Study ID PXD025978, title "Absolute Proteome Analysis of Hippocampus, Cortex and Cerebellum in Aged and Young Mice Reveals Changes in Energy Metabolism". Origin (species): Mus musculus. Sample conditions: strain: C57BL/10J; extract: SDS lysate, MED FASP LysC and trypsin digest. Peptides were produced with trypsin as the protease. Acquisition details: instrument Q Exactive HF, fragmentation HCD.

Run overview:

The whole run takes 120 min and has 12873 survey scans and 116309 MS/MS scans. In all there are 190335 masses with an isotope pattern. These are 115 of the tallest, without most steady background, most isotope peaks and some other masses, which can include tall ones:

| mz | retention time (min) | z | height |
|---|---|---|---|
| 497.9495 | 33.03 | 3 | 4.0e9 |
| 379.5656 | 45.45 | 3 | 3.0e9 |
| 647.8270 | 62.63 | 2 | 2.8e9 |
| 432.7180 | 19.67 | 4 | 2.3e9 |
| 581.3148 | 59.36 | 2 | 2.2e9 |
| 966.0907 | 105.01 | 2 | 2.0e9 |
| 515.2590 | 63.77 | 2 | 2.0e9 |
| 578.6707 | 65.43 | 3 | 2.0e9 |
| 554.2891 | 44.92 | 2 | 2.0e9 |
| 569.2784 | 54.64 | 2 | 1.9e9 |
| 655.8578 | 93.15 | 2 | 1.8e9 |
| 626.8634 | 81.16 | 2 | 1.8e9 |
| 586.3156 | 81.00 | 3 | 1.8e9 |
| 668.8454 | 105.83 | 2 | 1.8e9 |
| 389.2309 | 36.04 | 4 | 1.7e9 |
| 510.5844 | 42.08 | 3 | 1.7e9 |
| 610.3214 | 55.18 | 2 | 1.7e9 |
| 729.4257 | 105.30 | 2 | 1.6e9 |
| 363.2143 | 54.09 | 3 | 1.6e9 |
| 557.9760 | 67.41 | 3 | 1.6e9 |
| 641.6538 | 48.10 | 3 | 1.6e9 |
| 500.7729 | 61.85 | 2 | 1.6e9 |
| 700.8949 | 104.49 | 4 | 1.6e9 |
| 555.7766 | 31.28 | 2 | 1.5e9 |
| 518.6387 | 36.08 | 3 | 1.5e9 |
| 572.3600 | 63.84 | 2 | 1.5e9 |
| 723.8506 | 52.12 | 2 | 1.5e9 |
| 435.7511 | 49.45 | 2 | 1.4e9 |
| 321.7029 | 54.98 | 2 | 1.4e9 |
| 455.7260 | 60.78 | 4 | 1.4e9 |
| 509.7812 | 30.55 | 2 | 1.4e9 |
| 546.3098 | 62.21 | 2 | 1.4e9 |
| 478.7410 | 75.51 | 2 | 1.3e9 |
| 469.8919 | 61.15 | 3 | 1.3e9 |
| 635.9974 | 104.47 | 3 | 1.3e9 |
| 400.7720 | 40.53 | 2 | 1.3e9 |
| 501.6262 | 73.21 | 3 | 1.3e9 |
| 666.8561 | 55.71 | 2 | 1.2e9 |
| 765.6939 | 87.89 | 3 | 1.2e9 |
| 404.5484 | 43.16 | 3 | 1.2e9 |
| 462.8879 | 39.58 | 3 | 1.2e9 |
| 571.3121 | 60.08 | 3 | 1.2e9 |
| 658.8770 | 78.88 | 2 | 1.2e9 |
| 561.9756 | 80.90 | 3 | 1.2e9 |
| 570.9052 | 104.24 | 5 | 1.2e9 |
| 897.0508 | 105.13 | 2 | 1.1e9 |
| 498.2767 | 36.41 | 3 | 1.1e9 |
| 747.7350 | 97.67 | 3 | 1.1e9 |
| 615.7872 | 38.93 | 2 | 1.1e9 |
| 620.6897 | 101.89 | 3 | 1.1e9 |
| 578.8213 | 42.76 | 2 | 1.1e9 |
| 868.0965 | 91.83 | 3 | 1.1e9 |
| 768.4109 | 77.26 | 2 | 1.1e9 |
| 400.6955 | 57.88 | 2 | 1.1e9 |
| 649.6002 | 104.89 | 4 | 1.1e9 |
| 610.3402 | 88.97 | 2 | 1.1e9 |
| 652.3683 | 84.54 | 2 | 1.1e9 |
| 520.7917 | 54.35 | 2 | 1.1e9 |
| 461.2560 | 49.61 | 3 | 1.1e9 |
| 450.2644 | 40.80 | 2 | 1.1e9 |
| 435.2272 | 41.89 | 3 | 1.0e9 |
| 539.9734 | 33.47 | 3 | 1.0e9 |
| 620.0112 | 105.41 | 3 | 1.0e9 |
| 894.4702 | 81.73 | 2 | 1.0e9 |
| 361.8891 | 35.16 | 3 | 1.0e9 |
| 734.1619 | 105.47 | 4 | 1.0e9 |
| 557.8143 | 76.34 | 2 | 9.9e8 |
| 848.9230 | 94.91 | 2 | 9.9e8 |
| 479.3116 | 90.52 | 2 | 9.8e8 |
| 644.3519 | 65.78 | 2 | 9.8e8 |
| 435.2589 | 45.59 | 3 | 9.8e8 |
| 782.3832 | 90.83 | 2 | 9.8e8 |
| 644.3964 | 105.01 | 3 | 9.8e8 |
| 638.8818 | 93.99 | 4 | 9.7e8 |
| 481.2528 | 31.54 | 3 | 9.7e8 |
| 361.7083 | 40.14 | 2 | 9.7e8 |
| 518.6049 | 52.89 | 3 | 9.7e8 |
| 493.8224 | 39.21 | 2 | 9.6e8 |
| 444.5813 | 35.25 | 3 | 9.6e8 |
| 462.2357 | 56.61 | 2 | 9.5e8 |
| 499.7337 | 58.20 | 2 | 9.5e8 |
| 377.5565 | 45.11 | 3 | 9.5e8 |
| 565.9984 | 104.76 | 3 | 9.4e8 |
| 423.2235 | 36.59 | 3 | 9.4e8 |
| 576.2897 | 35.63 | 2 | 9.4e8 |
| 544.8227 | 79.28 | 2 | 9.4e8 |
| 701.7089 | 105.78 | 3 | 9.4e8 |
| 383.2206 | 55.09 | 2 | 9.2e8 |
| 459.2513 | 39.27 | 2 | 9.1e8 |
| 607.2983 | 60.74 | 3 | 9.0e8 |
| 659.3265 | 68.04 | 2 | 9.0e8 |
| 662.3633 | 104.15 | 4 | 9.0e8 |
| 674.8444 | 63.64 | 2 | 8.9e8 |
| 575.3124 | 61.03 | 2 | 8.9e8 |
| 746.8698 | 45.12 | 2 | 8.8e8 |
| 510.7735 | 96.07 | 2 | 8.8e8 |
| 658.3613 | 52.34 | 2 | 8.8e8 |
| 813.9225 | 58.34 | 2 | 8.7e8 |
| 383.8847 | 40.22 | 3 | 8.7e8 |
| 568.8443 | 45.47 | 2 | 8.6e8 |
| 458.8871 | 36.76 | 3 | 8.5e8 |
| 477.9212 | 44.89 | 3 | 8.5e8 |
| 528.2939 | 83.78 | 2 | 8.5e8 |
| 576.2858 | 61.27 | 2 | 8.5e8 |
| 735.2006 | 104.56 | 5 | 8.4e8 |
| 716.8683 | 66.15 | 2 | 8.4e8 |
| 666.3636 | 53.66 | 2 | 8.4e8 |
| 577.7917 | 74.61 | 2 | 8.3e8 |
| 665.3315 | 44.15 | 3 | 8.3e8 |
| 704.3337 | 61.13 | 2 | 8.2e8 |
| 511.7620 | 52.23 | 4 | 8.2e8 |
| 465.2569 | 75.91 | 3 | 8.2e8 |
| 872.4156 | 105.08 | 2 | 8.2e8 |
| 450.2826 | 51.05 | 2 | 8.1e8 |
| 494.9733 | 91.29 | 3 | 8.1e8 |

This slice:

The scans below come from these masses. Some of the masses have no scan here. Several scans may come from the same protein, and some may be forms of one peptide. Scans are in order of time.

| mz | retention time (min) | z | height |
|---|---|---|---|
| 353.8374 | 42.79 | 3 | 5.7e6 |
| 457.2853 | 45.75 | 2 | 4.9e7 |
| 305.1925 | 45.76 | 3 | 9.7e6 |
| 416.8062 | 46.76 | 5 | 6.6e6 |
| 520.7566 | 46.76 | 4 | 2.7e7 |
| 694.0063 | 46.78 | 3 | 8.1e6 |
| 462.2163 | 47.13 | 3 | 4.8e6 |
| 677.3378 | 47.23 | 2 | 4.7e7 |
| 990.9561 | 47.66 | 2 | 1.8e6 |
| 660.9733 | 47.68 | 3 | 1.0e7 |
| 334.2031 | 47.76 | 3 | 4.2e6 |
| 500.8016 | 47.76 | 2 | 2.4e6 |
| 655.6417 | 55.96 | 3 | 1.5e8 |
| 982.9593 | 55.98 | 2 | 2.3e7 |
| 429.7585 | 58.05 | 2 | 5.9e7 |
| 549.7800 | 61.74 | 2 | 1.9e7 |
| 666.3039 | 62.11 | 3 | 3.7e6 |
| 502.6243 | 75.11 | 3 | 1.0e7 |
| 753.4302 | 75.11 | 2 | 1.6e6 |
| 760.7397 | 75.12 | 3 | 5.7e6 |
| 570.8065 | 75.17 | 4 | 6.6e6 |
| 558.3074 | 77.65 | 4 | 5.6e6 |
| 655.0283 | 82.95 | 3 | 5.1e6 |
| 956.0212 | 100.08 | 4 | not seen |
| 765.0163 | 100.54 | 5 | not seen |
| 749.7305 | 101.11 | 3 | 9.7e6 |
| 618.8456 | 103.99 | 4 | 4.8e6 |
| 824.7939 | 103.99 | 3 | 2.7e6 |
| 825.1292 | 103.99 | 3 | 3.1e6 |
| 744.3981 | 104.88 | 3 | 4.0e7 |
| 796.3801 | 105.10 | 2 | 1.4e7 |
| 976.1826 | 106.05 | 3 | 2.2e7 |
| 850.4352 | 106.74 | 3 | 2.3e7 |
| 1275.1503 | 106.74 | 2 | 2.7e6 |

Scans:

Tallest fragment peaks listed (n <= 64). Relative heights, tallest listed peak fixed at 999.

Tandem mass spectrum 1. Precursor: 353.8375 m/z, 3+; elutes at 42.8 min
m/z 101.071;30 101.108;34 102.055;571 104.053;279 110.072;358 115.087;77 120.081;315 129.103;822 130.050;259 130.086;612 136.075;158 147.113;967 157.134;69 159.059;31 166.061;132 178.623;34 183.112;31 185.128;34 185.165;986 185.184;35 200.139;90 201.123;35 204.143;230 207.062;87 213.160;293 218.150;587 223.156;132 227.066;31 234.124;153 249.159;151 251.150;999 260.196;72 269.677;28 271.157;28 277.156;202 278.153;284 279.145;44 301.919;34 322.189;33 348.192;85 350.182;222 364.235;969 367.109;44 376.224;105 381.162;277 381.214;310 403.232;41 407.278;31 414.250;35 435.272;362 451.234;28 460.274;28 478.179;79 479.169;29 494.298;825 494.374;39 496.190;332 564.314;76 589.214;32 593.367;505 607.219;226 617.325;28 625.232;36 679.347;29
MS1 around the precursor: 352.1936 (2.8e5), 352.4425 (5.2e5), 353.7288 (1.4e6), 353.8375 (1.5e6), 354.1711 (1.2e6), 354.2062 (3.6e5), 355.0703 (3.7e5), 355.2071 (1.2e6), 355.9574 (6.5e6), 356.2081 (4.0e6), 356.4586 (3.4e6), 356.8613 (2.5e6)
Assignment: LHLAEDCMK (99%)
Peaks accounted for: 251.150 (b2), 364.235 (b3), 147.113 (y1), 129.103 (y1-H2O), 130.086 (y1-NH3), 102.055 (imm. E), 435.272 (b4), 110.072 (imm. H), 496.190 (y4), 278.153 (y2), 104.053 (imm. M), 381.162 (y3), 607.219 (y5-H2O), 223.156 (a2), 478.179 (y4-H2O), 564.314 (b5), 157.134 (int LA-CO), 625.232 (y5), 101.108 (imm. K), 185.128 (int LA), 322.189 (int HLA), 407.278 (a4), 679.347 (b6), 451.234 (int HLAE)

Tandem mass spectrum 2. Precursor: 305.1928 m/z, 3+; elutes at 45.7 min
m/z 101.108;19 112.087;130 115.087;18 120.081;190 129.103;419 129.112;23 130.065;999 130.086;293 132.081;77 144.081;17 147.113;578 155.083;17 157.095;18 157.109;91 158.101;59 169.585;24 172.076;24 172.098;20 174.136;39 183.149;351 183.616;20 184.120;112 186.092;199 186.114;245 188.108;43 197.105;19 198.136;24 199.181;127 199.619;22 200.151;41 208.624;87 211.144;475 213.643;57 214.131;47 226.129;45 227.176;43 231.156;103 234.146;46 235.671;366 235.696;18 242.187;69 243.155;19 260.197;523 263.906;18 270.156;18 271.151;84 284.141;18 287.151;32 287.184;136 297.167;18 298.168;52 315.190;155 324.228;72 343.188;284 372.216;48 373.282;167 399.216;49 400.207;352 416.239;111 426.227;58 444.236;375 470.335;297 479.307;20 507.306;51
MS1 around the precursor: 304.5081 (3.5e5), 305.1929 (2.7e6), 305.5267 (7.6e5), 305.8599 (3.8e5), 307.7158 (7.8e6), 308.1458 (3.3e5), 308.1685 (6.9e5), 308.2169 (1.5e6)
Assignment: RWTPIIK (98%)
Peaks accounted for: 147.113 (y1), 260.197 (y2), 129.103 (y1-H2O), 444.236 (b3), 235.671 (y4^2), 470.335 (y4), 130.086 (y1-NH3), 343.188 (b2), 373.282 (y3), 315.190 (a2), 112.087 (imm. R-NH3), 416.239 (a3), 271.151 (b4^2), 324.228 (int PII), 242.187 (y2-H2O), 426.227 (b3-H2O), 129.112 (a1), 172.098 (b2^2), 101.108 (imm. K)

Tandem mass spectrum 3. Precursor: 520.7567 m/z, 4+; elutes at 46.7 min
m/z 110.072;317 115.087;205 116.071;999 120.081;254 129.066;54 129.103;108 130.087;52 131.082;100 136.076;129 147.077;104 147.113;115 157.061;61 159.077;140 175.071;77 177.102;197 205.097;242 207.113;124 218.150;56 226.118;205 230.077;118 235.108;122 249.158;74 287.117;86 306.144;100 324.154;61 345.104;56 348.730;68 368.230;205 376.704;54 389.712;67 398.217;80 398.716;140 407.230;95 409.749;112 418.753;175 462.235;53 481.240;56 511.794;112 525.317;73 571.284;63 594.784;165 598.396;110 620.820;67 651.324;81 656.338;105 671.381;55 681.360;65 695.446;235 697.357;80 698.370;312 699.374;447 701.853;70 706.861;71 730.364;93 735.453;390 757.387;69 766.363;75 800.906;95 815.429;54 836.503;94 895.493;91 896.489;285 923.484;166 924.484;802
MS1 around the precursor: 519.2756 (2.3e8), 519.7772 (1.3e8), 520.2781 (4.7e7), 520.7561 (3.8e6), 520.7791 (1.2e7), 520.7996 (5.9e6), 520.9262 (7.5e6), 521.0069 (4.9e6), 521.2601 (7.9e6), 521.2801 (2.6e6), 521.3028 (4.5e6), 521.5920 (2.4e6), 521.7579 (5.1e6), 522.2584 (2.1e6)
Assignment: SSASFSTTAVSARYGHWHK (90%)
Peaks accounted for: 110.072 (imm. H), 120.081 (imm. F), 136.076 (imm. Y), 147.113 (y1), 129.103 (y1-H2O), 656.338 (y11^2), 147.077 (a2), 800.906 (y14^2), 175.071 (b2), 706.861 (y12^2), 757.387 (y13^2), 620.820 (y10^2), 571.284 (y9^2), 324.154 (y5-NH3^2), 157.061 (b2-H2O), 130.087 (y1-NH3)
Probably mixed in: GFTPLHVAAK, 2+, precursor 520.80. Ions: 205.097 (b2), 218.150 (y2), 306.144 (b3), 525.317 (y5), 735.453 (y7), 836.503 (y8)

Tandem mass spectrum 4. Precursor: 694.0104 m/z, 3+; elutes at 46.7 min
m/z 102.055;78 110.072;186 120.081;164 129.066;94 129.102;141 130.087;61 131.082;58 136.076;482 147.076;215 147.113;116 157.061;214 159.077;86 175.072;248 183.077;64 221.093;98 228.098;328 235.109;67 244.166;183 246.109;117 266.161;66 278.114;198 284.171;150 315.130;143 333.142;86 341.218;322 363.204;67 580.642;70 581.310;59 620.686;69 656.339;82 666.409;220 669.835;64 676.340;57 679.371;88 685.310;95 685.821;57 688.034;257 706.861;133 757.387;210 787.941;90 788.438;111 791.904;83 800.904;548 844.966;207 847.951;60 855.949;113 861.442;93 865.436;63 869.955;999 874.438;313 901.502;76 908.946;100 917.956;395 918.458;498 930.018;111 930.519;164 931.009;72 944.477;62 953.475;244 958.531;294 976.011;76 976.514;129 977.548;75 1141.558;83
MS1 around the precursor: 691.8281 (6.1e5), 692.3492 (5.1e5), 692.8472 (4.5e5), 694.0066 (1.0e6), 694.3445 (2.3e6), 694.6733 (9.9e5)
Same neutral mass as scan 3, at another charge and at about the same time. The peaks in common include that scan's b2, y1, y11^2, y12^2, y13^2 and y14^2.
Assignment: SSASFSTTAVSARYGHWHK (90%)
Peaks accounted for: 800.904 (y14^2), 918.458 (y16^2 13C), 136.076 (imm. Y), 917.956 (y16^2), 228.098 (b3-H2O), 874.438 (y15^2), 175.072 (b2), 953.475 (y17^2), 147.076 (a2), 157.061 (b2-H2O), 757.387 (y13^2), 110.072 (imm. H), 120.081 (imm. F), 284.171 (y2), 315.130 (b4-H2O), 129.102 (y1-H2O), 706.861 (y12^2), 246.109 (b3), 147.113 (y1), 908.946 (y16-H2O^2), 221.093 (int YG), 159.077 (int SA), 333.142 (b4), 1141.558 (y9), 791.904 (y14-H2O^2), 656.339 (y11^2), 235.109 (int SF), 266.161 (y2-H2O), 865.436 (y15-H2O^2), 944.477 (y17-H2O^2), 130.087 (y1-NH3), 131.082 (int SA-CO)

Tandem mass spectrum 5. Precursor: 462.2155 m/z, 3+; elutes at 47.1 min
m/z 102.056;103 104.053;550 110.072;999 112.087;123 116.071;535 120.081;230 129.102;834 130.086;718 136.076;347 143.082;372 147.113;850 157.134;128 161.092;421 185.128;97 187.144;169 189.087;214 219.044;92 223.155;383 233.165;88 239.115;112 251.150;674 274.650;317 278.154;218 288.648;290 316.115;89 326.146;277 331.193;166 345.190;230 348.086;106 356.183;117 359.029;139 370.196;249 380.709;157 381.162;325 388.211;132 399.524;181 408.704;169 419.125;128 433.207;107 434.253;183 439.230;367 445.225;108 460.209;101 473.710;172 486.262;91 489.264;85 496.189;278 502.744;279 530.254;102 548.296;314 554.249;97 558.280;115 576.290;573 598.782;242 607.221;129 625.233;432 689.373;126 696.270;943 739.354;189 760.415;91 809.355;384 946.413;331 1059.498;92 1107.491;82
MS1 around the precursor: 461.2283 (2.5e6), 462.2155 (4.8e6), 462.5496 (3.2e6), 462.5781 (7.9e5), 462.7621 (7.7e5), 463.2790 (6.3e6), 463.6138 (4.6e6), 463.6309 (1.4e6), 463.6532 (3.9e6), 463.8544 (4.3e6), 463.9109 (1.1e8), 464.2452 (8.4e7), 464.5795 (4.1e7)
Compared with scan 1, this peptide measures about 325.13 Da heavier. The peaks in common include scan 1's y1, y2, y3, y4 and y5. Shifted by that mass: that scan's b2 to 576.290 (b5 here), b3 to 689.373 (b6 here), b4 to 760.415 (b7 here).
Assignment: STHLHLAEDCMK (99%)
Peaks accounted for: 110.072 (imm. H), 696.270 (y6), 147.113 (y1), 129.102 (y1-H2O), 130.086 (y1-NH3), 251.150 (int HL), 576.290 (b5), 104.053 (imm. M), 625.233 (y5), 161.092 (a2), 809.355 (y7), 223.155 (int HL-CO), 439.230 (b4), 946.413 (y8), 381.162 (y3), 548.296 (a5), 288.648 (b5^2), 502.744 (b9^2), 496.189 (y4), 326.146 (b3), 598.782 (y10^2), 345.190 (b6^2), 278.154 (y2), 189.087 (b2), 399.524 (y10^3), 473.710 (y8^2), 380.709 (b7^2), 388.211 (int HLH), 607.221 (y5-H2O), 419.125 (int AEDC), 157.134 (int LA-CO), 689.373 (b6), 558.280 (b5-H2O), 239.115 (int TH), 445.225 (b8^2), 433.207 (y11^3), 348.086 (int EDC), 102.056 (imm. E), 530.254 (y9^2), 554.249 (b10^2), 185.128 (int LA), 219.044 (int DC), 1059.498 (y9), 760.415 (b7), 316.115 (int AED), 1107.491 (b10)

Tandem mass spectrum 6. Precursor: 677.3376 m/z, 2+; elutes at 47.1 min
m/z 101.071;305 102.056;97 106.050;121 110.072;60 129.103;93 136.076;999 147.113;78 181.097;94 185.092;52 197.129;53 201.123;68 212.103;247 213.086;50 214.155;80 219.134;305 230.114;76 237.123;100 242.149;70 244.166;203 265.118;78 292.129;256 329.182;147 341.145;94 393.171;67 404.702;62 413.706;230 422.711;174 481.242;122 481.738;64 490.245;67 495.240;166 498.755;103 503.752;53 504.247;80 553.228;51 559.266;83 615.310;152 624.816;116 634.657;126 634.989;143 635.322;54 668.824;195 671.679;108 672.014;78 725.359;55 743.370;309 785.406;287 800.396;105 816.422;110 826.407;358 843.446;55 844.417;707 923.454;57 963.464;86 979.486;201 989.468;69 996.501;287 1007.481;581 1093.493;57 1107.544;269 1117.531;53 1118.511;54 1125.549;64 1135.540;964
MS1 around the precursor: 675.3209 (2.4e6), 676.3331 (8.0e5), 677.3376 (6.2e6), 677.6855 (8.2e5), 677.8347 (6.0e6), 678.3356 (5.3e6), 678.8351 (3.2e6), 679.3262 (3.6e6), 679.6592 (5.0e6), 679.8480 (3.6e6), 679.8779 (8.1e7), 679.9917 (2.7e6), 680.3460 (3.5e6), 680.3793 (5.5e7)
Assignment: ERISEQTYQLS (99%)
Peaks accounted for: 136.076 (imm. Y), 1135.540 (b9), 844.417 (b7), 1007.481 (b8), 826.407 (b7-H2O), 743.370 (b6), 219.134 (y2), 101.071 (imm. Q), 1107.544 (a9), 292.129 (int YQ), 212.103 (int QT-H2O), 413.706 (b7-H2O^2), 979.486 (a8), 668.824 (p-NH3^2), 422.711 (b7^2), 495.240 (b8-H2O^2), 615.310 (b5), 329.182 (y3-H2O), 106.050 (y1), 624.816 (b10^2), 816.422 (a7), 237.123 (int TY-CO), 102.056 (a1), 559.266 (b9-H2O^2), 504.247 (b8^2), 214.155 (int QL-CO), 265.118 (int TY), 230.114 (int QT), 242.149 (int QL), 989.468 (b8-H2O), 201.123 (y2-H2O), 725.359 (b6-H2O), 1118.511 (b9-NH3), 1117.531 (b9-H2O)

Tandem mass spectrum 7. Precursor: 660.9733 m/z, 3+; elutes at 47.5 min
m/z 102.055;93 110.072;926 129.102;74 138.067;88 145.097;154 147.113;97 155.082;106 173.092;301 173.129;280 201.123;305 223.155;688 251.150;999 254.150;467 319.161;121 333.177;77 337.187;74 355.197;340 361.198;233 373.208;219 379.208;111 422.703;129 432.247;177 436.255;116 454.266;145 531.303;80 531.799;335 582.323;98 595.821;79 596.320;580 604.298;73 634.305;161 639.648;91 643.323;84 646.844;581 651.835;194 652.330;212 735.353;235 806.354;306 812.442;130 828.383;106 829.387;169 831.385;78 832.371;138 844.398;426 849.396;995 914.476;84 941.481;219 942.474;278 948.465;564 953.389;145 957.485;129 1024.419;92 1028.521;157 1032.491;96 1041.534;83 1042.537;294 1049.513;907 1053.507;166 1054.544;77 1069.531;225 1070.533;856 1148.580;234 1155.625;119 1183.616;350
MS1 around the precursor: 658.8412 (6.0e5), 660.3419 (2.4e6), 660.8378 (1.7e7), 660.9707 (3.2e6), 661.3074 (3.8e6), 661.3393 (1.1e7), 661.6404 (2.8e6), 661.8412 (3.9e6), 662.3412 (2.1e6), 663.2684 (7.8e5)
Assignment: LCRVEQDLAM(ox)GTDAEGEK (90%)
Peaks accounted for: 844.398 (b7), 806.354 (y8), 1028.521 (b9), 953.389 (y9), 422.703 (b7^2), 957.485 (b8), 147.113 (y1), 102.055 (imm. E), 1024.419 (y10), 333.177 (y3), 129.102 (y1-H2O)

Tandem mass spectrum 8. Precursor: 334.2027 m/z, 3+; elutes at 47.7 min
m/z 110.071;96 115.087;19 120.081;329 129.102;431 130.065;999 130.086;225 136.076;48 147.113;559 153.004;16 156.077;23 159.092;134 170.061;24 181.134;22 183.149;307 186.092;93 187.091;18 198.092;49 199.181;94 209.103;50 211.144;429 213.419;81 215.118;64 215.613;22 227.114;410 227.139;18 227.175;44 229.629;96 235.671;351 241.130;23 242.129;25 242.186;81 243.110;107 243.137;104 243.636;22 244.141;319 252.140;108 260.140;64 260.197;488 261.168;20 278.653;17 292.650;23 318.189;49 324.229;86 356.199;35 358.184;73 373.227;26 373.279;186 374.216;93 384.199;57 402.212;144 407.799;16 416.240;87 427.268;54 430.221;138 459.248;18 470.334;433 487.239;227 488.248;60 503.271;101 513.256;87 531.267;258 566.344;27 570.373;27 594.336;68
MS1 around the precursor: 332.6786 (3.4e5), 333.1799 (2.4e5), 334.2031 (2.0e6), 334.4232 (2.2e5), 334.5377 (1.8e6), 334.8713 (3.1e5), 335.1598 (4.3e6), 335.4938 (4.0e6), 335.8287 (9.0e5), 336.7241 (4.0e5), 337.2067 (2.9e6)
Compared with scan 2, this peptide measures about 87.03 Da heavier. Shared peaks include scan 2's y1, y2, y3, y4 and y4^2. Moved by the same mass, divided by the ion's charge: that scan's b2 to 430.221 (b3 here), b2^2 to 215.613 (b3^2 here), b3 to 531.267 (b4 here).
Assignment: SRWTPIIK (99%)
Peaks accounted for: 147.113 (y1), 260.197 (y2), 470.334 (y4), 129.102 (y1-H2O), 211.144 (int PI), 227.114 (b2-NH3), 235.671 (y4^2), 244.141 (b2), 183.149 (int PI-CO), 531.267 (b4), 130.086 (y1-NH3), 373.279 (y3), 430.221 (b3), 159.092 (imm. W), 503.271 (a4), 199.181 (int II-CO), 513.256 (b4-H2O), 324.229 (int PII), 242.186 (y2-H2O), 227.175 (int II), 215.613 (b3^2)

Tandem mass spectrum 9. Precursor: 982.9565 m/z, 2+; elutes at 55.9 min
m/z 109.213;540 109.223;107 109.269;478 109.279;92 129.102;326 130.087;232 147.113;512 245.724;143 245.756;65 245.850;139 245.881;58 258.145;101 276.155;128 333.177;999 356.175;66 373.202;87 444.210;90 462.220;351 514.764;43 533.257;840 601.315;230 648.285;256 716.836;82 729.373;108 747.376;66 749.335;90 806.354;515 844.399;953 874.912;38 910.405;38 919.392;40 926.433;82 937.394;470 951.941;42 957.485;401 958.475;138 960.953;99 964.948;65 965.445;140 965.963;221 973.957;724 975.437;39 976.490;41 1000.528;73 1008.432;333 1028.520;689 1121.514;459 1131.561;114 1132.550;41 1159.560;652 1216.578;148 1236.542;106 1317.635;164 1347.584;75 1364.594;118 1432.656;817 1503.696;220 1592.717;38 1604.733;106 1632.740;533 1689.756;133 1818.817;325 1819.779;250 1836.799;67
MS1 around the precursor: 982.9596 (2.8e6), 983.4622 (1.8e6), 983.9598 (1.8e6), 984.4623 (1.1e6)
Relative to scan 7, the neutral mass is about 16.00 Da lighter. Recurring here: that scan's b7, b8, b9, y1, y3 and y8. Moved by the same mass: that scan's y9 to 937.394, y10 to 1008.432.
Assignment: LCRVEQDLAMGTDAEGEK (99%)
Peaks accounted for: 333.177 (y3), 844.399 (b7), 533.257 (y5), 1432.656 (b13), 973.957 (p-H2O^2), 1028.520 (b9), 1159.560 (b10), 1632.740 (b15), 806.354 (y8), 147.113 (y1), 937.394 (y9), 1121.514 (y11), 957.485 (b8), 462.220 (y4), 1008.432 (y10), 129.102 (y1-H2O), 1818.817 (b17), 648.285 (y6), 130.087 (y1-NH3), 601.315 (b5), 1503.696 (b14), 1317.635 (b12), 1216.578 (b11), 1689.756 (b16), 276.155 (y2), 1364.594 (y13), 1131.561 (a10), 729.373 (b6), 1604.733 (a15), 1236.542 (y12), 258.145 (y2-H2O), 749.335 (y7), 444.210 (y4-H2O), 373.202 (b3), 716.836 (b13^2), 1347.584 (y13-NH3), 1000.528 (a9), 356.175 (b3-NH3), 514.764 (b9^2), 919.392 (y9-H2O), 874.912 (y16^2), 1592.717 (y15)

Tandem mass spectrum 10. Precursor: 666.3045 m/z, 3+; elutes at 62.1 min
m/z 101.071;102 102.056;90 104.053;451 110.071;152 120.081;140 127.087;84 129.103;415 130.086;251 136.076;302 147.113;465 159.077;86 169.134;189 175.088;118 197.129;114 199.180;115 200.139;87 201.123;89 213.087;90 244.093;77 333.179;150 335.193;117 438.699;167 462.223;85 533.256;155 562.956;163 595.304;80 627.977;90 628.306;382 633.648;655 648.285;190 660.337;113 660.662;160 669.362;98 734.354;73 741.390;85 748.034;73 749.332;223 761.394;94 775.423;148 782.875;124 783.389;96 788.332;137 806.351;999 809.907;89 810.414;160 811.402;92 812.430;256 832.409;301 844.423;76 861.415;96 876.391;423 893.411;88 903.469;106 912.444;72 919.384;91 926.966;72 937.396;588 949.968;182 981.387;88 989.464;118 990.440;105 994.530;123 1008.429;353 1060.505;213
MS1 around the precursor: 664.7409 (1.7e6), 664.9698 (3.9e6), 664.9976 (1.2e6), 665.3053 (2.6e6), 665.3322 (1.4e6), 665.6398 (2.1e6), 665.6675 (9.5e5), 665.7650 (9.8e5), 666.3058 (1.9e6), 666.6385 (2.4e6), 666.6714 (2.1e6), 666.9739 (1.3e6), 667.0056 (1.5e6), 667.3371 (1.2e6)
Against scan 9, the neutral mass is about 31.99 Da heavier. The peaks in common include that scan's y3, y4, y5, y6, y7, y8, y9 and y10. Moved by the same mass: scan 9's b7 to 876.391, b8 to 989.464, b9 to 1060.505.
Assignment: LC(diox)RVEQDLAMGTDAEGEK (80%)
Peaks accounted for: 806.351 (y8), 937.396 (y9), 147.113 (y1), 104.053 (imm. M), 876.391 (b7), 129.103 (y1-H2O), 1008.429 (y10), 130.086 (y1-NH3), 749.332 (y7), 1060.505 (b9), 648.285 (y6), 438.699 (b7^2), 533.256 (y5), 333.179 (y3), 788.332 (y8-H2O), 989.464 (b8), 101.071 (imm. Q), 919.384 (y9-H2O), 102.056 (imm. E), 159.077 (int GT), 462.223 (y4), 244.093 (int QD)

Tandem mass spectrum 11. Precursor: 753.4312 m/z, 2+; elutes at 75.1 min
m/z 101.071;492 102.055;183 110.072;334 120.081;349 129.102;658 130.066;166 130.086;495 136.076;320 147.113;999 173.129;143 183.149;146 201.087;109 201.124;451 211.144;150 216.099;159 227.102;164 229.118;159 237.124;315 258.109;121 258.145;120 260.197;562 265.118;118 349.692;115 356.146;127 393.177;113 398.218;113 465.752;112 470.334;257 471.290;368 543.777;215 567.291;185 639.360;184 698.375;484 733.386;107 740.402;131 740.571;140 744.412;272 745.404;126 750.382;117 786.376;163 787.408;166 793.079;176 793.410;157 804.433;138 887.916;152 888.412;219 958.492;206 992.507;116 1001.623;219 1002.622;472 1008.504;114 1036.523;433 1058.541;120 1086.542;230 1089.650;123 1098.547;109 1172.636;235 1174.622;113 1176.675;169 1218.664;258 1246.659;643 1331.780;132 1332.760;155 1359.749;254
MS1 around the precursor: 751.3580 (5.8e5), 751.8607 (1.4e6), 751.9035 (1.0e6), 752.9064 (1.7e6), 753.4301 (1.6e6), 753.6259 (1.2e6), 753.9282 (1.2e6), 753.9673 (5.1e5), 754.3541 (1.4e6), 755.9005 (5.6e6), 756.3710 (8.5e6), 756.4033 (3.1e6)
Compared with scan 8, the neutral mass is about 505.26 Da heavier. Shared peaks include scan 8's y1, y2 and y4. Shifted by that mass: that scan's b4 to 1036.523 (b8 here).
Assignment: TYQLSRWTPIIK (99%)
Peaks accounted for: 147.113 (y1), 129.102 (y1-H2O), 1246.659 (b10), 260.197 (y2), 130.086 (y1-NH3), 101.071 (imm. Q), 1036.523 (b8), 136.076 (imm. Y), 237.124 (a2), 1218.664 (a10), 470.334 (y4), 1359.749 (b11), 567.291 (b9^2), 265.118 (b2), 393.177 (b3)

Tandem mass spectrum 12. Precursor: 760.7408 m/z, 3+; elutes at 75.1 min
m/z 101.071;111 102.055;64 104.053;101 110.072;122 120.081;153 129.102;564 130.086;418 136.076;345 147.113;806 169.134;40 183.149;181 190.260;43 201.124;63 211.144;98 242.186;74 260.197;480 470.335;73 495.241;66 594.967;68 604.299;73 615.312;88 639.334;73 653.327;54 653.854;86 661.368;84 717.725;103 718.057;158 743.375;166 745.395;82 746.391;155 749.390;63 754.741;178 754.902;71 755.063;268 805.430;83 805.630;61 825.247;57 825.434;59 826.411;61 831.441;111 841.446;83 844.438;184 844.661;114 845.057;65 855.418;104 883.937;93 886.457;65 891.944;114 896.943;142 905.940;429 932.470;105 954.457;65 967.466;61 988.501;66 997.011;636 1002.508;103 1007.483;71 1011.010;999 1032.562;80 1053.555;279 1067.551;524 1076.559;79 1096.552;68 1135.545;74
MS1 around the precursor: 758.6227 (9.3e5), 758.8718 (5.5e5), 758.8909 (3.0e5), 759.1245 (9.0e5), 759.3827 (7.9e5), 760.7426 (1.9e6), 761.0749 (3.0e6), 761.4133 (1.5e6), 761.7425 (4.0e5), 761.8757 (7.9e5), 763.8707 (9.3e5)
Against scan 11, this peptide measures about 774.35 Da heavier. The two peak together, so the shorter may have broken off the longer in the ion source. Recurring here: scan 11's y1, y2 and y4. Shifted by that mass, divided by the ion's charge: scan 11's b9^2 to 954.457 (b15^2 here).
Assignment: ERISEQTYQLSRW(diox)TPIIK (90%)
Peaks accounted for: 1011.010 (b16^2), 147.113 (y1), 129.102 (y1-H2O), 1067.551 (b17^2), 260.197 (y2), 905.940 (b14^2), 130.086 (y1-NH3), 136.076 (imm. Y), 755.063 (p-NH3^3), 183.149 (int PI-CO), 754.741 (p-H2O^3), 743.375 (b6), 718.057 (y17^3 13C), 746.391 (b12^2), 896.943 (b14-H2O^2), 101.071 (imm. Q), 855.418 (b13^2), 1002.508 (b16-NH3^2), 717.725 (y17^3), 211.144 (int PI), 615.312 (b5), 242.186 (y2-H2O), 1135.545 (b9), 470.335 (y4), 1007.483 (b8), 495.241 (b8-H2O^2), 954.457 (b15^2), 102.055 (a1), 201.124 (int IS), 826.411 (b7-H2O)

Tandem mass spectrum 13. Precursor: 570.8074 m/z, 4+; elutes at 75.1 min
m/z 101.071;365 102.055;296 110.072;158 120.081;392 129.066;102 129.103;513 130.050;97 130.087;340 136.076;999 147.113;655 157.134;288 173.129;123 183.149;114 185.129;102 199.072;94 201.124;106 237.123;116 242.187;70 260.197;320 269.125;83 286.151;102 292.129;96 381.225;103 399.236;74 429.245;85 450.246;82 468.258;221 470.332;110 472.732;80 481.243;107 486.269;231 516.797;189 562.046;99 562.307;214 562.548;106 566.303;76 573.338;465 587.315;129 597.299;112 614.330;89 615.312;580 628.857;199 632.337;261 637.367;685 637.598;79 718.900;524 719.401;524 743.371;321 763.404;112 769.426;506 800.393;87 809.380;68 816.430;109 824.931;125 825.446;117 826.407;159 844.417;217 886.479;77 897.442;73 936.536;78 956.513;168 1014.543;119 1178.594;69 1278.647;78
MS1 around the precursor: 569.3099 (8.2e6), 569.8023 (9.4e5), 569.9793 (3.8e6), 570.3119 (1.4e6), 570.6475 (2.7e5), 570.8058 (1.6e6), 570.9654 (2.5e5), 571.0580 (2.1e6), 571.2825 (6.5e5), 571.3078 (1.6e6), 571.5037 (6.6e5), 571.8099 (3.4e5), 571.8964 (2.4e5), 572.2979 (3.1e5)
Same neutral mass as scan 12, in a different charge state and at about the same time. The peaks in common include scan 12's b5, b6, y1, y2 and y4.
Assignment: ERISEQTYQLSRW(diox)TPIIK (85%)
Peaks accounted for: 136.076 (imm. Y), 637.367 (y10^2), 147.113 (y1), 615.312 (b5), 719.401 (y11^2 13C), 718.900 (y11^2), 129.103 (y1-H2O), 769.426 (y12^2), 573.338 (y9^2), 101.071 (imm. Q), 130.087 (y1-NH3), 743.371 (b6), 260.197 (y2), 102.055 (a1), 486.269 (b4), 468.258 (b4-H2O), 844.417 (b7), 628.857 (y10-NH3^2), 516.797 (y8^2), 826.407 (b7-H2O), 587.315 (a5), 173.129 (int IS-CO), 597.299 (b5-H2O), 470.332 (y4), 201.124 (int IS), 381.225 (b3-H2O), 286.151 (b2), 292.129 (int YQ), 269.125 (b2-NH3), 566.303 (p-H2O^4), 399.236 (b3), 242.187 (y2-H2O)

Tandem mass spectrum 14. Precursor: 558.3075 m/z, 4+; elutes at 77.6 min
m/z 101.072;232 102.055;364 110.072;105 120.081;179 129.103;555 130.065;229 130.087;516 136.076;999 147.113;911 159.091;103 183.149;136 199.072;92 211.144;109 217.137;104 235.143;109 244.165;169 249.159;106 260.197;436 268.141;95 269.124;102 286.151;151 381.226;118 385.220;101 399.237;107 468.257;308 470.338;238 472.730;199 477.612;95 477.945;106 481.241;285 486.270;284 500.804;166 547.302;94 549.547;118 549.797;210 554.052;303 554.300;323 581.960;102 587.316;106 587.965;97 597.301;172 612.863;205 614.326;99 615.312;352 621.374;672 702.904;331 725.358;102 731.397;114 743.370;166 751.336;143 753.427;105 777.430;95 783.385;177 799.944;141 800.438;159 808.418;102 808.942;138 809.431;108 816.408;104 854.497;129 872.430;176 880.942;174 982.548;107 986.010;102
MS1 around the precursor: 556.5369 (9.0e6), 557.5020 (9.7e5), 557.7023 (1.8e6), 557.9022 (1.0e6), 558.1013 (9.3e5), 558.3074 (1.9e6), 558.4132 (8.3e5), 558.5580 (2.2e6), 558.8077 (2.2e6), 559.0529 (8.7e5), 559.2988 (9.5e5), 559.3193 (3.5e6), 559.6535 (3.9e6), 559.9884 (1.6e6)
Assignment: unassigned

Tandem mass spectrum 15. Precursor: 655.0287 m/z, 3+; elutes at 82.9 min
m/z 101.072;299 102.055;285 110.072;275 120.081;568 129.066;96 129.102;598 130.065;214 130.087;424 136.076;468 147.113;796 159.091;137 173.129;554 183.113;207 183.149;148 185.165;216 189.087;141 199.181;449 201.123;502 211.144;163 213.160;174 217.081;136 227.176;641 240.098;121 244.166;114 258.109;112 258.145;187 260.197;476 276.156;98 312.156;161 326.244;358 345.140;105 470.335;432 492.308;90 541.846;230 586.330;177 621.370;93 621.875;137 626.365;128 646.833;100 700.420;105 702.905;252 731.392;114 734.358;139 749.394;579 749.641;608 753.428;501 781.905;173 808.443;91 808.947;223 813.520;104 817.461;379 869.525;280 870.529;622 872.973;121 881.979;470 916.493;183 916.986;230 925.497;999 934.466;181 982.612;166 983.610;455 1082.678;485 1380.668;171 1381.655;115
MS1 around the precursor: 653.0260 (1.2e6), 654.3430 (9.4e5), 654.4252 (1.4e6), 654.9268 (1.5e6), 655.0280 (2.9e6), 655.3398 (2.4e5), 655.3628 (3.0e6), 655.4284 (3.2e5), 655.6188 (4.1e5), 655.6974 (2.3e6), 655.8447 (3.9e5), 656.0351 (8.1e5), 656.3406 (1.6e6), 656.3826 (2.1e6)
Relative to scan 11, this peptide measures about 457.22 Da heavier. Shared peaks include scan 11's y1, y2 and y4.
Assignment: ISEQTYQLSRWTPIIK (99%)
Peaks accounted for: 925.497 (y15^2), 147.113 (y1), 227.176 (int II), 129.102 (y1-H2O), 173.129 (a2), 201.123 (b2), 753.428 (y12^2), 260.197 (y2), 881.979 (y14^2), 136.076 (imm. Y), 199.181 (int II-CO), 470.335 (y4), 130.087 (y1-NH3), 817.461 (y13^2), 101.072 (imm. Q), 102.055 (imm. E), 702.905 (y11^2), 916.986 (y15-NH3^2), 808.947 (y13-NH3^2), 183.113 (b2-H2O), 916.493 (y15-H2O^2), 211.144 (int PI), 312.156 (b3-H2O), 183.149 (int PI-CO), 189.087 (int SE-CO), 159.091 (imm. W), 621.875 (y10^2 13C), 217.081 (int SE), 872.973 (y14-H2O^2), 240.098 (int EQ-H2O), 258.109 (int EQ), 345.140 (int SEQ), 621.370 (y10^2)

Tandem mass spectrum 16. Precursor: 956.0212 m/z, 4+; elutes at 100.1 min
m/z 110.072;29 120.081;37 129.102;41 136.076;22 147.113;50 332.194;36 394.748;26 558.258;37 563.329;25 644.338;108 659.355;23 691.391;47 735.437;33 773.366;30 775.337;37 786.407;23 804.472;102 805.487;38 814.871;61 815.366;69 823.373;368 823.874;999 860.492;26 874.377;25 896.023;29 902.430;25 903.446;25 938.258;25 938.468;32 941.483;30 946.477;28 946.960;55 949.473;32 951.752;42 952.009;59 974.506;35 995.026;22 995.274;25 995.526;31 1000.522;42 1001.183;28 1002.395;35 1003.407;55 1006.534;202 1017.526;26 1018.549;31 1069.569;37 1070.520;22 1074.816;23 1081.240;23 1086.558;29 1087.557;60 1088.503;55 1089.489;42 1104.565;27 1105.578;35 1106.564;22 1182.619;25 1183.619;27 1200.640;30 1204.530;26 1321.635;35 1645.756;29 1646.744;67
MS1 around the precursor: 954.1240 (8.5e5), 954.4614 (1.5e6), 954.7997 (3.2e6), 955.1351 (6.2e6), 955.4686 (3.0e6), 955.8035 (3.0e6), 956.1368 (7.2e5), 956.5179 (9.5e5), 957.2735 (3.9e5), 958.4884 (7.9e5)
Assignment: LIQHAQIPPEDSEIITNMAHLGVPIVTDSTLRRR (90%)
Peaks accounted for: 1006.534 (y27^3), 804.472 (b7), 952.009 (p-NH3^4 13C), 691.391 (b6), 951.752 (p-NH3^4), 735.437 (y13^2), 1018.549 (y18^2), 941.483 (b17-H2O^2), 110.072 (imm. H), 896.023 (y16^2), 394.748 (y6^2), 860.492 (y15^2), 563.329 (b5), 786.407 (b14^2)

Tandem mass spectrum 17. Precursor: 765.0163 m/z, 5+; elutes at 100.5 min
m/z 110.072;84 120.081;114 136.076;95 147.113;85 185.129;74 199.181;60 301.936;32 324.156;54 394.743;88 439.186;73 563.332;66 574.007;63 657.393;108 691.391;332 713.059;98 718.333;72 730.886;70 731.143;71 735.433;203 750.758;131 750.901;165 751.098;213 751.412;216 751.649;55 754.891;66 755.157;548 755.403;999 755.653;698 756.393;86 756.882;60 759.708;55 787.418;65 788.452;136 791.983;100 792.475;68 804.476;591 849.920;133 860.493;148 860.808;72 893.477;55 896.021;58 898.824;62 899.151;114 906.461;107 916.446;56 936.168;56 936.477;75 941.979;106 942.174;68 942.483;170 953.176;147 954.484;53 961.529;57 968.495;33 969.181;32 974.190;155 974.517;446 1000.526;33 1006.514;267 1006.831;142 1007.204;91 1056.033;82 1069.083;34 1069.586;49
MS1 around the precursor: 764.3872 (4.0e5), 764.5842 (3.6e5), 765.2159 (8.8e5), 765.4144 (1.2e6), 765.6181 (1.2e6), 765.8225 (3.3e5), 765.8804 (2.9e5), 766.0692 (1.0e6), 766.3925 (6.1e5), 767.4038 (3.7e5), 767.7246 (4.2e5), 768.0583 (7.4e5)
Same neutral mass as scan 16, at another charge and at about the same time. The peaks in common include that scan's b5, b6, b7, y6^2, y13^2, y15^2, y16^2 and y27^3.
Assignment: LIQHAQIPPEDSEIITNMAHLGVPIVTDSTLRRR (90%)
Peaks accounted for: 804.476 (b7), 974.517 (y26^3 13C), 691.391 (b6), 1006.514 (y27^3), 751.098 (y20^3 13C), 735.433 (y13^2), 942.483 (b17-NH3^2 13C), 974.190 (y26^3), 860.493 (y15^2), 788.452 (y21^3), 750.758 (y20^3), 899.151 (y24^3 13C), 657.393 (y11^2), 941.979 (b17-NH3^2), 791.983 (y14^2), 713.059 (y19^3), 394.743 (y6^2), 110.072 (imm. H), 439.186 (int PPED), 563.332 (b5), 574.007 (y15^3), 898.824 (y24^3), 199.181 (a2), 896.021 (y16^2), 961.529 (y17^2), 893.477 (b16^2), 324.156 (int PPE), 1069.586 (y19^2 13C), 1069.083 (y19^2)

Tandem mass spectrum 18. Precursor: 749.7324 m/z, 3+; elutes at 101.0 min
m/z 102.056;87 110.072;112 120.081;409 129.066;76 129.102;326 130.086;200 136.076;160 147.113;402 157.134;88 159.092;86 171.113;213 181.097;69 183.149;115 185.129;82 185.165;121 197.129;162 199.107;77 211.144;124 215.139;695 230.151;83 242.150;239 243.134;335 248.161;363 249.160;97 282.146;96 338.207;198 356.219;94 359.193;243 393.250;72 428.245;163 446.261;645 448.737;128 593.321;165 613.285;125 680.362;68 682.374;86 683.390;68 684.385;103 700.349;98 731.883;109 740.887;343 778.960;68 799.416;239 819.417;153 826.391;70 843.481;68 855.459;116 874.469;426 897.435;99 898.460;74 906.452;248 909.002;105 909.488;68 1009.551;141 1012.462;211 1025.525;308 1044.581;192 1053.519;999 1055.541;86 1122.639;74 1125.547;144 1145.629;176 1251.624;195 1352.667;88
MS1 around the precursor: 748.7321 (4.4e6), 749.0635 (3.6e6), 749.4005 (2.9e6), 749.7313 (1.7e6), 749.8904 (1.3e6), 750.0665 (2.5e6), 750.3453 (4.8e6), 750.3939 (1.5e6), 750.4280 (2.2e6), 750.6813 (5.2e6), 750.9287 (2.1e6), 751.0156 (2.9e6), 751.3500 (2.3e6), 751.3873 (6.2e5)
Assignment: DPM(ox)RAIVPILLDANVSTYDK (99%)
Peaks accounted for: 147.113 (y1), 129.102 (y1-H2O), 799.416 (b7), 1012.462 (y9), 130.086 (y1-NH3), 136.076 (imm. Y), 1125.547 (y10), 1009.551 (b9), 448.737 (b8^2), 613.285 (y5), 897.435 (y8), 700.349 (b6), 1122.639 (b10), 826.391 (y7)

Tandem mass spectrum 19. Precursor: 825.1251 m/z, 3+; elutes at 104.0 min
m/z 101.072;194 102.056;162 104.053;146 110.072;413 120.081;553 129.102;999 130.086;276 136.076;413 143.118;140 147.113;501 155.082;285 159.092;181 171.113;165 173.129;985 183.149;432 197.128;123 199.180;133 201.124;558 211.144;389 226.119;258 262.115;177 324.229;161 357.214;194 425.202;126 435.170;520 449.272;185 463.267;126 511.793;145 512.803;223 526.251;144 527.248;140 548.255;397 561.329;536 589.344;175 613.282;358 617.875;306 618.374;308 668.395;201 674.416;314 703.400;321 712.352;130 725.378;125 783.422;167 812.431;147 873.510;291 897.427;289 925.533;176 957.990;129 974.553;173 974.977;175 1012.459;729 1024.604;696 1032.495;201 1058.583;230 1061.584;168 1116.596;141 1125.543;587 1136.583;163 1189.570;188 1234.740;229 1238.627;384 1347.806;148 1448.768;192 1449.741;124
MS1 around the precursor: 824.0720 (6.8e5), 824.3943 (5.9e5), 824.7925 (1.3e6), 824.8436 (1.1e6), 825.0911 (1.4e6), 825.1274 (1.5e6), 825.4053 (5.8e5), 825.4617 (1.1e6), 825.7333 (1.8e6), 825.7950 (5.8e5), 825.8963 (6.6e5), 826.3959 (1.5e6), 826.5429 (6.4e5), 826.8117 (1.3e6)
Assignment: IKDPMRAIVPILLDANVSTYDK with an M+1 precursor (99%)
Peaks accounted for: 129.102 (y1-H2O), 1012.459 (y9), 1024.604 (b9), 1125.543 (y10), 561.329 (b10^2), 147.113 (y1), 183.149 (int PI-CO), 136.076 (imm. Y), 211.144 (int PI), 1238.627 (y11), 613.282 (y5), 674.416 (b12^2), 618.374 (b11^2 13C), 617.875 (b11^2), 897.427 (y8), 130.086 (y1-NH3), 1058.583 (y19^2), 1234.740 (b11), 512.803 (b9^2), 668.395 (int PMRAIV), 357.214 (b3), 1448.768 (y13), 925.533 (b8), 324.229 (int PIL), 1347.806 (b12), 812.431 (b7), 104.053 (imm. M), 526.251 (y4), 712.352 (y6), 463.267 (b8^2), 425.202 (y3), 197.128 (int VP)

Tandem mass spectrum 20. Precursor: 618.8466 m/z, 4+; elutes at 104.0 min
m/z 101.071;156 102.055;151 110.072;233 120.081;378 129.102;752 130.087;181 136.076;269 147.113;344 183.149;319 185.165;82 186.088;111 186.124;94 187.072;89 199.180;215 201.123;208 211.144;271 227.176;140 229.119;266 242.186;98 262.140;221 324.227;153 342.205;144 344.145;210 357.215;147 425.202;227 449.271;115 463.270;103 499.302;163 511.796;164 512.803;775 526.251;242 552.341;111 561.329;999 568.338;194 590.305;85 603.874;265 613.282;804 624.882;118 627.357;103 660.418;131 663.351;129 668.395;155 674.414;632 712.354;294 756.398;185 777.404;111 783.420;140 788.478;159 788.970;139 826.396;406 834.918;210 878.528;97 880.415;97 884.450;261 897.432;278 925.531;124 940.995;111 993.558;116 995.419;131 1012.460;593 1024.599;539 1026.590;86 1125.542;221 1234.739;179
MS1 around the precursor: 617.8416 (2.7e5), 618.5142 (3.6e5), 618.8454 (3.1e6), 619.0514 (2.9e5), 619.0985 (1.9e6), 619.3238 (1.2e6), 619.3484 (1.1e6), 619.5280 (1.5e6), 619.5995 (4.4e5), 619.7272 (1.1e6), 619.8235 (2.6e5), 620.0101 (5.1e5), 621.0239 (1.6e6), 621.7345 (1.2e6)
Against scan 18, the neutral mass is about 225.18 Da heavier. The peaks in common include that scan's y1, y5, y7, y8, y9 and y10. Moved by the same mass, divided by the ion's charge: scan 18's b6 to 925.531 (b8 here), b7 to 1024.599 (b9 here), b8^2 to 561.329 (b10^2 here), b9 to 1234.739 (b11 here).
Assignment: IKDPMRAIVPILLDANVSTYDK (99%)
Peaks accounted for: 561.329 (b10^2), 613.282 (y5), 512.803 (b9^2), 129.102 (y1-H2O), 674.414 (b12^2), 1012.460 (y9), 1024.599 (b9), 826.396 (y7), 147.113 (y1), 183.149 (int PI-CO), 712.354 (y6), 897.432 (y8), 211.144 (int PI), 136.076 (imm. Y), 229.119 (int LD), 526.251 (y4), 425.202 (y3), 1125.542 (y10), 262.140 (y2), 199.180 (int IL-CO), 201.123 (int LD-CO), 130.087 (y1-NH3), 1234.739 (b11), 788.478 (b14^2), 668.395 (int PMRAIV), 324.227 (int PIL), 357.215 (b3), 342.205 (b9^3), 227.176 (int IL), 925.531 (b8), 552.341 (int PILLD), 186.088 (int AN), 463.270 (b8^2), 242.186 (b2), 880.415 (y8-NH3), 187.072 (int DA)

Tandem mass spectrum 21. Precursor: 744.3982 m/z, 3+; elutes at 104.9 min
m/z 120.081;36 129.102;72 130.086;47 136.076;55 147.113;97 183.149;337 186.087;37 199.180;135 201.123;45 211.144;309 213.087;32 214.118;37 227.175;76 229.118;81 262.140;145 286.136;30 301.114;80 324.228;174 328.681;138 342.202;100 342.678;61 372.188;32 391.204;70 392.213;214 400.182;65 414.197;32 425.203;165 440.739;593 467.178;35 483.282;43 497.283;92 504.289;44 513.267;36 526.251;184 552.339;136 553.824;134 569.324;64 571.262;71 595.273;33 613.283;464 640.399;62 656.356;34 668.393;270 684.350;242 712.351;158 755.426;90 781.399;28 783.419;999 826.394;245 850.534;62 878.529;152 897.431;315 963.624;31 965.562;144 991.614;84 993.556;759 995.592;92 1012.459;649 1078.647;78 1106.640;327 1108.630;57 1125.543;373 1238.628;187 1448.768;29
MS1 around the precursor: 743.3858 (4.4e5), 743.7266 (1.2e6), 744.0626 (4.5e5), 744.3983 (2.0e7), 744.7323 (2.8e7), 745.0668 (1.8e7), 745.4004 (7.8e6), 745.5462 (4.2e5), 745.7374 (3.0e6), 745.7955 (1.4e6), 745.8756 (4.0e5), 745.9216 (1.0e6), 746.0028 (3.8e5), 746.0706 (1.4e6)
Compared with scan 18, this peptide measures about 16.00 Da lighter. Recurring here: that scan's y1, y5, y7, y8, y9 and y10. Moved by the same mass, divided by the ion's charge: scan 18's b6 to 684.350, b7 to 783.419, b8^2 to 440.739, b9 to 993.556, b10 to 1106.640.
Assignment: DPMRAIVPILLDANVSTYDK (99%)
Peaks accounted for: 783.419 (b7), 993.556 (b9), 1012.459 (y9), 440.739 (b8^2), 613.283 (y5), 1125.543 (y10), 183.149 (int PI-CO), 1106.640 (b10), 897.431 (y8), 211.144 (int PI), 668.393 (int PMRAIV), 826.394 (y7), 684.350 (b6), 392.213 (b7^2), 1238.628 (y11), 526.251 (y4), 324.228 (int PIL), 425.203 (y3), 712.351 (y6), 262.140 (y2), 965.562 (a9), 552.339 (int PILLD), 199.180 (int IL-CO), 553.824 (b10^2), 342.202 (int LLD), 147.113 (y1), 497.283 (b9^2), 755.426 (a7), 229.118 (int LD), 301.114 (int DAN), 1078.647 (a10), 227.175 (int IL), 129.102 (y1-H2O), 571.262 (b5), 400.182 (int DANV), 569.324 (int PMRAI), 342.678 (b6^2), 136.076 (imm. Y), 130.086 (y1-NH3), 201.123 (int LD-CO), 186.087 (int AN), 214.118 (int NV), 467.178 (int STYD), 656.356 (a6), 595.273 (y5-H2O), 372.188 (int ANVS), 213.087 (b2), 414.197 (int LDAN), 286.136 (b5^2), 1448.768 (y13)

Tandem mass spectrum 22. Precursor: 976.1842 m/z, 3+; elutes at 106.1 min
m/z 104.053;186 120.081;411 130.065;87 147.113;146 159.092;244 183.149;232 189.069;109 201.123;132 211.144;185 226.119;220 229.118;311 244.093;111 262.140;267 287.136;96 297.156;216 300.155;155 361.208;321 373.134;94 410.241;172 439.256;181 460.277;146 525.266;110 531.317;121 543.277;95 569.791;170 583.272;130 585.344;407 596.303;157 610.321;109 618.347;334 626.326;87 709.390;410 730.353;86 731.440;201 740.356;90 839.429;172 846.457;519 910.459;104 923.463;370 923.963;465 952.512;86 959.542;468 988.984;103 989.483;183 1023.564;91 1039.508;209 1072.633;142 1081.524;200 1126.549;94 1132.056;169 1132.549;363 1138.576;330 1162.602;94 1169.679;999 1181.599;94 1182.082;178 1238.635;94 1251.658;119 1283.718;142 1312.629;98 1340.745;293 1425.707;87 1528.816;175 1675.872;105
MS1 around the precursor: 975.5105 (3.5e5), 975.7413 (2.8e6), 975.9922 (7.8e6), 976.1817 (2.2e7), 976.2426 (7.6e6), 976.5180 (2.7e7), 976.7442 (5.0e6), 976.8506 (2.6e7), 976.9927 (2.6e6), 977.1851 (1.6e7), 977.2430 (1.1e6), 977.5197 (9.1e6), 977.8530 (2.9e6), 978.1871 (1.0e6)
Assignment: VEAPQALSENVLFGMGNPLLDISAVVDK (99%)
Peaks accounted for: 1169.679 (y11), 846.457 (y8), 959.542 (y9), 120.081 (imm. F), 709.390 (b7), 585.344 (y11^2), 618.347 (y6), 1138.576 (b11), 361.208 (y3), 229.118 (b2), 1340.745 (y13), 262.140 (y2), 183.149 (int PL-CO), 226.119 (int PQ), 297.156 (int APQ), 1039.508 (b10), 104.053 (imm. M), 211.144 (int PL), 439.256 (int PLLD), 1528.816 (y15), 410.241 (int PQAL), 596.303 (b6), 300.155 (b3), 460.277 (y4), 147.113 (y1), 1072.633 (y10), 1283.718 (y12), 201.123 (a2), 531.317 (y5), 1251.658 (b12), 244.093 (int EN), 525.266 (b5), 189.069 (int GM), 1675.872 (y16)

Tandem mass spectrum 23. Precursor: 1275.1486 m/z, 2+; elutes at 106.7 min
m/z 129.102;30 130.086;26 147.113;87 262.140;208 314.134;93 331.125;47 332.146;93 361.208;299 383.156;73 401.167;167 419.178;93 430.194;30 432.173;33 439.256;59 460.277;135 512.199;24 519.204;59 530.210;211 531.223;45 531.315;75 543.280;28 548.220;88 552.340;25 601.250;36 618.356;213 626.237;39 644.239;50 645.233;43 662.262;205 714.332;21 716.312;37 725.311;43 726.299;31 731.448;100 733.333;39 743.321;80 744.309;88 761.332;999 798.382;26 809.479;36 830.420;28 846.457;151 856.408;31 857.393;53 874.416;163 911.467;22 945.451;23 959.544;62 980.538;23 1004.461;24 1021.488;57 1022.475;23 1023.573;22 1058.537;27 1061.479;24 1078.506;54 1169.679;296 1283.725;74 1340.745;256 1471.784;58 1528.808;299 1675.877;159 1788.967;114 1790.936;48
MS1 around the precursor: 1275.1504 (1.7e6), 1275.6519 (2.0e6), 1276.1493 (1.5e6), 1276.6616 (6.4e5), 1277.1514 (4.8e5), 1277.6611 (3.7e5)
Assignment: (ac)-TSTSENVLFGMGNPLLDISAVVDK (99%)
Peaks accounted for: 761.332 (b7), 361.208 (y3), 1528.808 (y15), 1169.679 (y11), 1340.745 (y13), 530.210 (b5-H2O), 262.140 (y2), 662.262 (b6), 401.167 (b4-H2O), 874.416 (b8), 1675.877 (y16), 846.457 (y8), 460.277 (y4), 1788.967 (y17), 419.178 (b4), 314.134 (b3-H2O), 332.146 (b3), 744.309 (b7-NH3), 548.220 (b5), 147.113 (y1), 743.321 (b7-H2O), 531.315 (y5), 1283.725 (y12), 959.544 (y9), 439.256 (int PLLD), 1471.784 (y14), 1021.488 (b9), 1078.506 (b10), 857.393 (b8-NH3), 331.125 (int SEN), 645.233 (b6-NH3), 733.333 (a7), 432.173 (int TSEN), 856.408 (b8-H2O), 129.102 (y1-H2O), 430.194 (int SENV), 130.086 (y1-NH3), 552.340 (int PLLDI), 1061.479 (b10-NH3), 1004.461 (b9-NH3)

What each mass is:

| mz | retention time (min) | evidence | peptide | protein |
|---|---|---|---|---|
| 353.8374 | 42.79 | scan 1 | LHLAEDCMK | Stxbp1 |
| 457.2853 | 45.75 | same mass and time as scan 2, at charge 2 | RWTPIIK | Stxbp1 |
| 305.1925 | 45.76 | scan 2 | RWTPIIK | Stxbp1 |
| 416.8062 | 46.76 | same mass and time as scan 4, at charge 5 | SSASFSTTAVSARYGHWHK | Stxbp1 |
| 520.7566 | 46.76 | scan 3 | SSASFSTTAVSARYGHWHK | Stxbp1 |
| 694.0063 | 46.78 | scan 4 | SSASFSTTAVSARYGHWHK | Stxbp1 |
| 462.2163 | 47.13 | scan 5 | STHLHLAEDCMK | Stxbp1 |
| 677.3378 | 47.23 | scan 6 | ERISEQTYQLS | Stxbp1 |
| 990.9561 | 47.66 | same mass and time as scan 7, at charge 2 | LCRVEQDLAM(ox)GTDAEGEK | Stxbp1 |
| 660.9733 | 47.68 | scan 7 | LCRVEQDLAM(ox)GTDAEGEK | Stxbp1 |
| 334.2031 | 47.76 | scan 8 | SRWTPIIK | Stxbp1 |
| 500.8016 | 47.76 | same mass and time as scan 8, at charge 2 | SRWTPIIK | Stxbp1 |
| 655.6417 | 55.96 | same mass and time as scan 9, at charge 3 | LCRVEQDLAMGTDAEGEK | Stxbp1 |
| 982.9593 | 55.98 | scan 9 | LCRVEQDLAMGTDAEGEK | Stxbp1 |
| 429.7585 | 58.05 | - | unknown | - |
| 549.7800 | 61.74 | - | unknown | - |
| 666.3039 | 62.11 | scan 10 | LC(diox)RVEQDLAMGTDAEGEK (uncertain) | Stxbp1, if the peptide is right |
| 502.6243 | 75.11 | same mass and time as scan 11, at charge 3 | TYQLSRWTPIIK | Stxbp1 |
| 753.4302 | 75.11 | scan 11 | TYQLSRWTPIIK | Stxbp1 |
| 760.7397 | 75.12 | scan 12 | ERISEQTYQLSRW(diox)TPIIK | Stxbp1 |
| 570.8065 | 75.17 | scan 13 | ERISEQTYQLSRW(diox)TPIIK | Stxbp1 |
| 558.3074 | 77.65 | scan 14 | unknown | - |
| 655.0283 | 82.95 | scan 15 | ISEQTYQLSRWTPIIK | Stxbp1 |
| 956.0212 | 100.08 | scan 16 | LIQHAQIPPEDSEIITNMAHLGVPIVTDSTLRRR | Stxbp1 |
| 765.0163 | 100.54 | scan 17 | LIQHAQIPPEDSEIITNMAHLGVPIVTDSTLRRR | Stxbp1 |
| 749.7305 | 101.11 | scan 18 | DPM(ox)RAIVPILLDANVSTYDK | Stxbp1 |
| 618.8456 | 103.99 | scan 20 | IKDPMRAIVPILLDANVSTYDK | Stxbp1 |
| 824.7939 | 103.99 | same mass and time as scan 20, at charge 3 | IKDPMRAIVPILLDANVSTYDK | Stxbp1 |
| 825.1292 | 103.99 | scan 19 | IKDPMRAIVPILLDANVSTYDK with an M+1 precursor | Stxbp1 |
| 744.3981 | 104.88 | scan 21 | DPMRAIVPILLDANVSTYDK | Stxbp1 |
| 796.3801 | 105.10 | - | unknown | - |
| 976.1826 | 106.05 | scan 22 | VEAPQALSENVLFGMGNPLLDISAVVDK | Adk |
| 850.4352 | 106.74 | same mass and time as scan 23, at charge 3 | (ac)-TSTSENVLFGMGNPLLDISAVVDK | a variant or close relative of Adk |
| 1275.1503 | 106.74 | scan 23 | (ac)-TSTSENVLFGMGNPLLDISAVVDK | a variant or close relative of Adk |

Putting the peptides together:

- Scans 1, 2, 3, 4, 5, 6, 7, 8, 9, 11, 12, 13, 15, 16, 17, 18, 19, 20 and 21: 13 peptides of Syntaxin-binding protein 1 (Stxbp1, O08599). These scans cover residues 345-356, 365-404, 426-459, 466-483 and 506-524 of its 594 residues. Scan 10 may belong here too.
- Scans 22 and 23: 2 peptides of Adenosine kinase (Adk, P55264) or of its close relatives.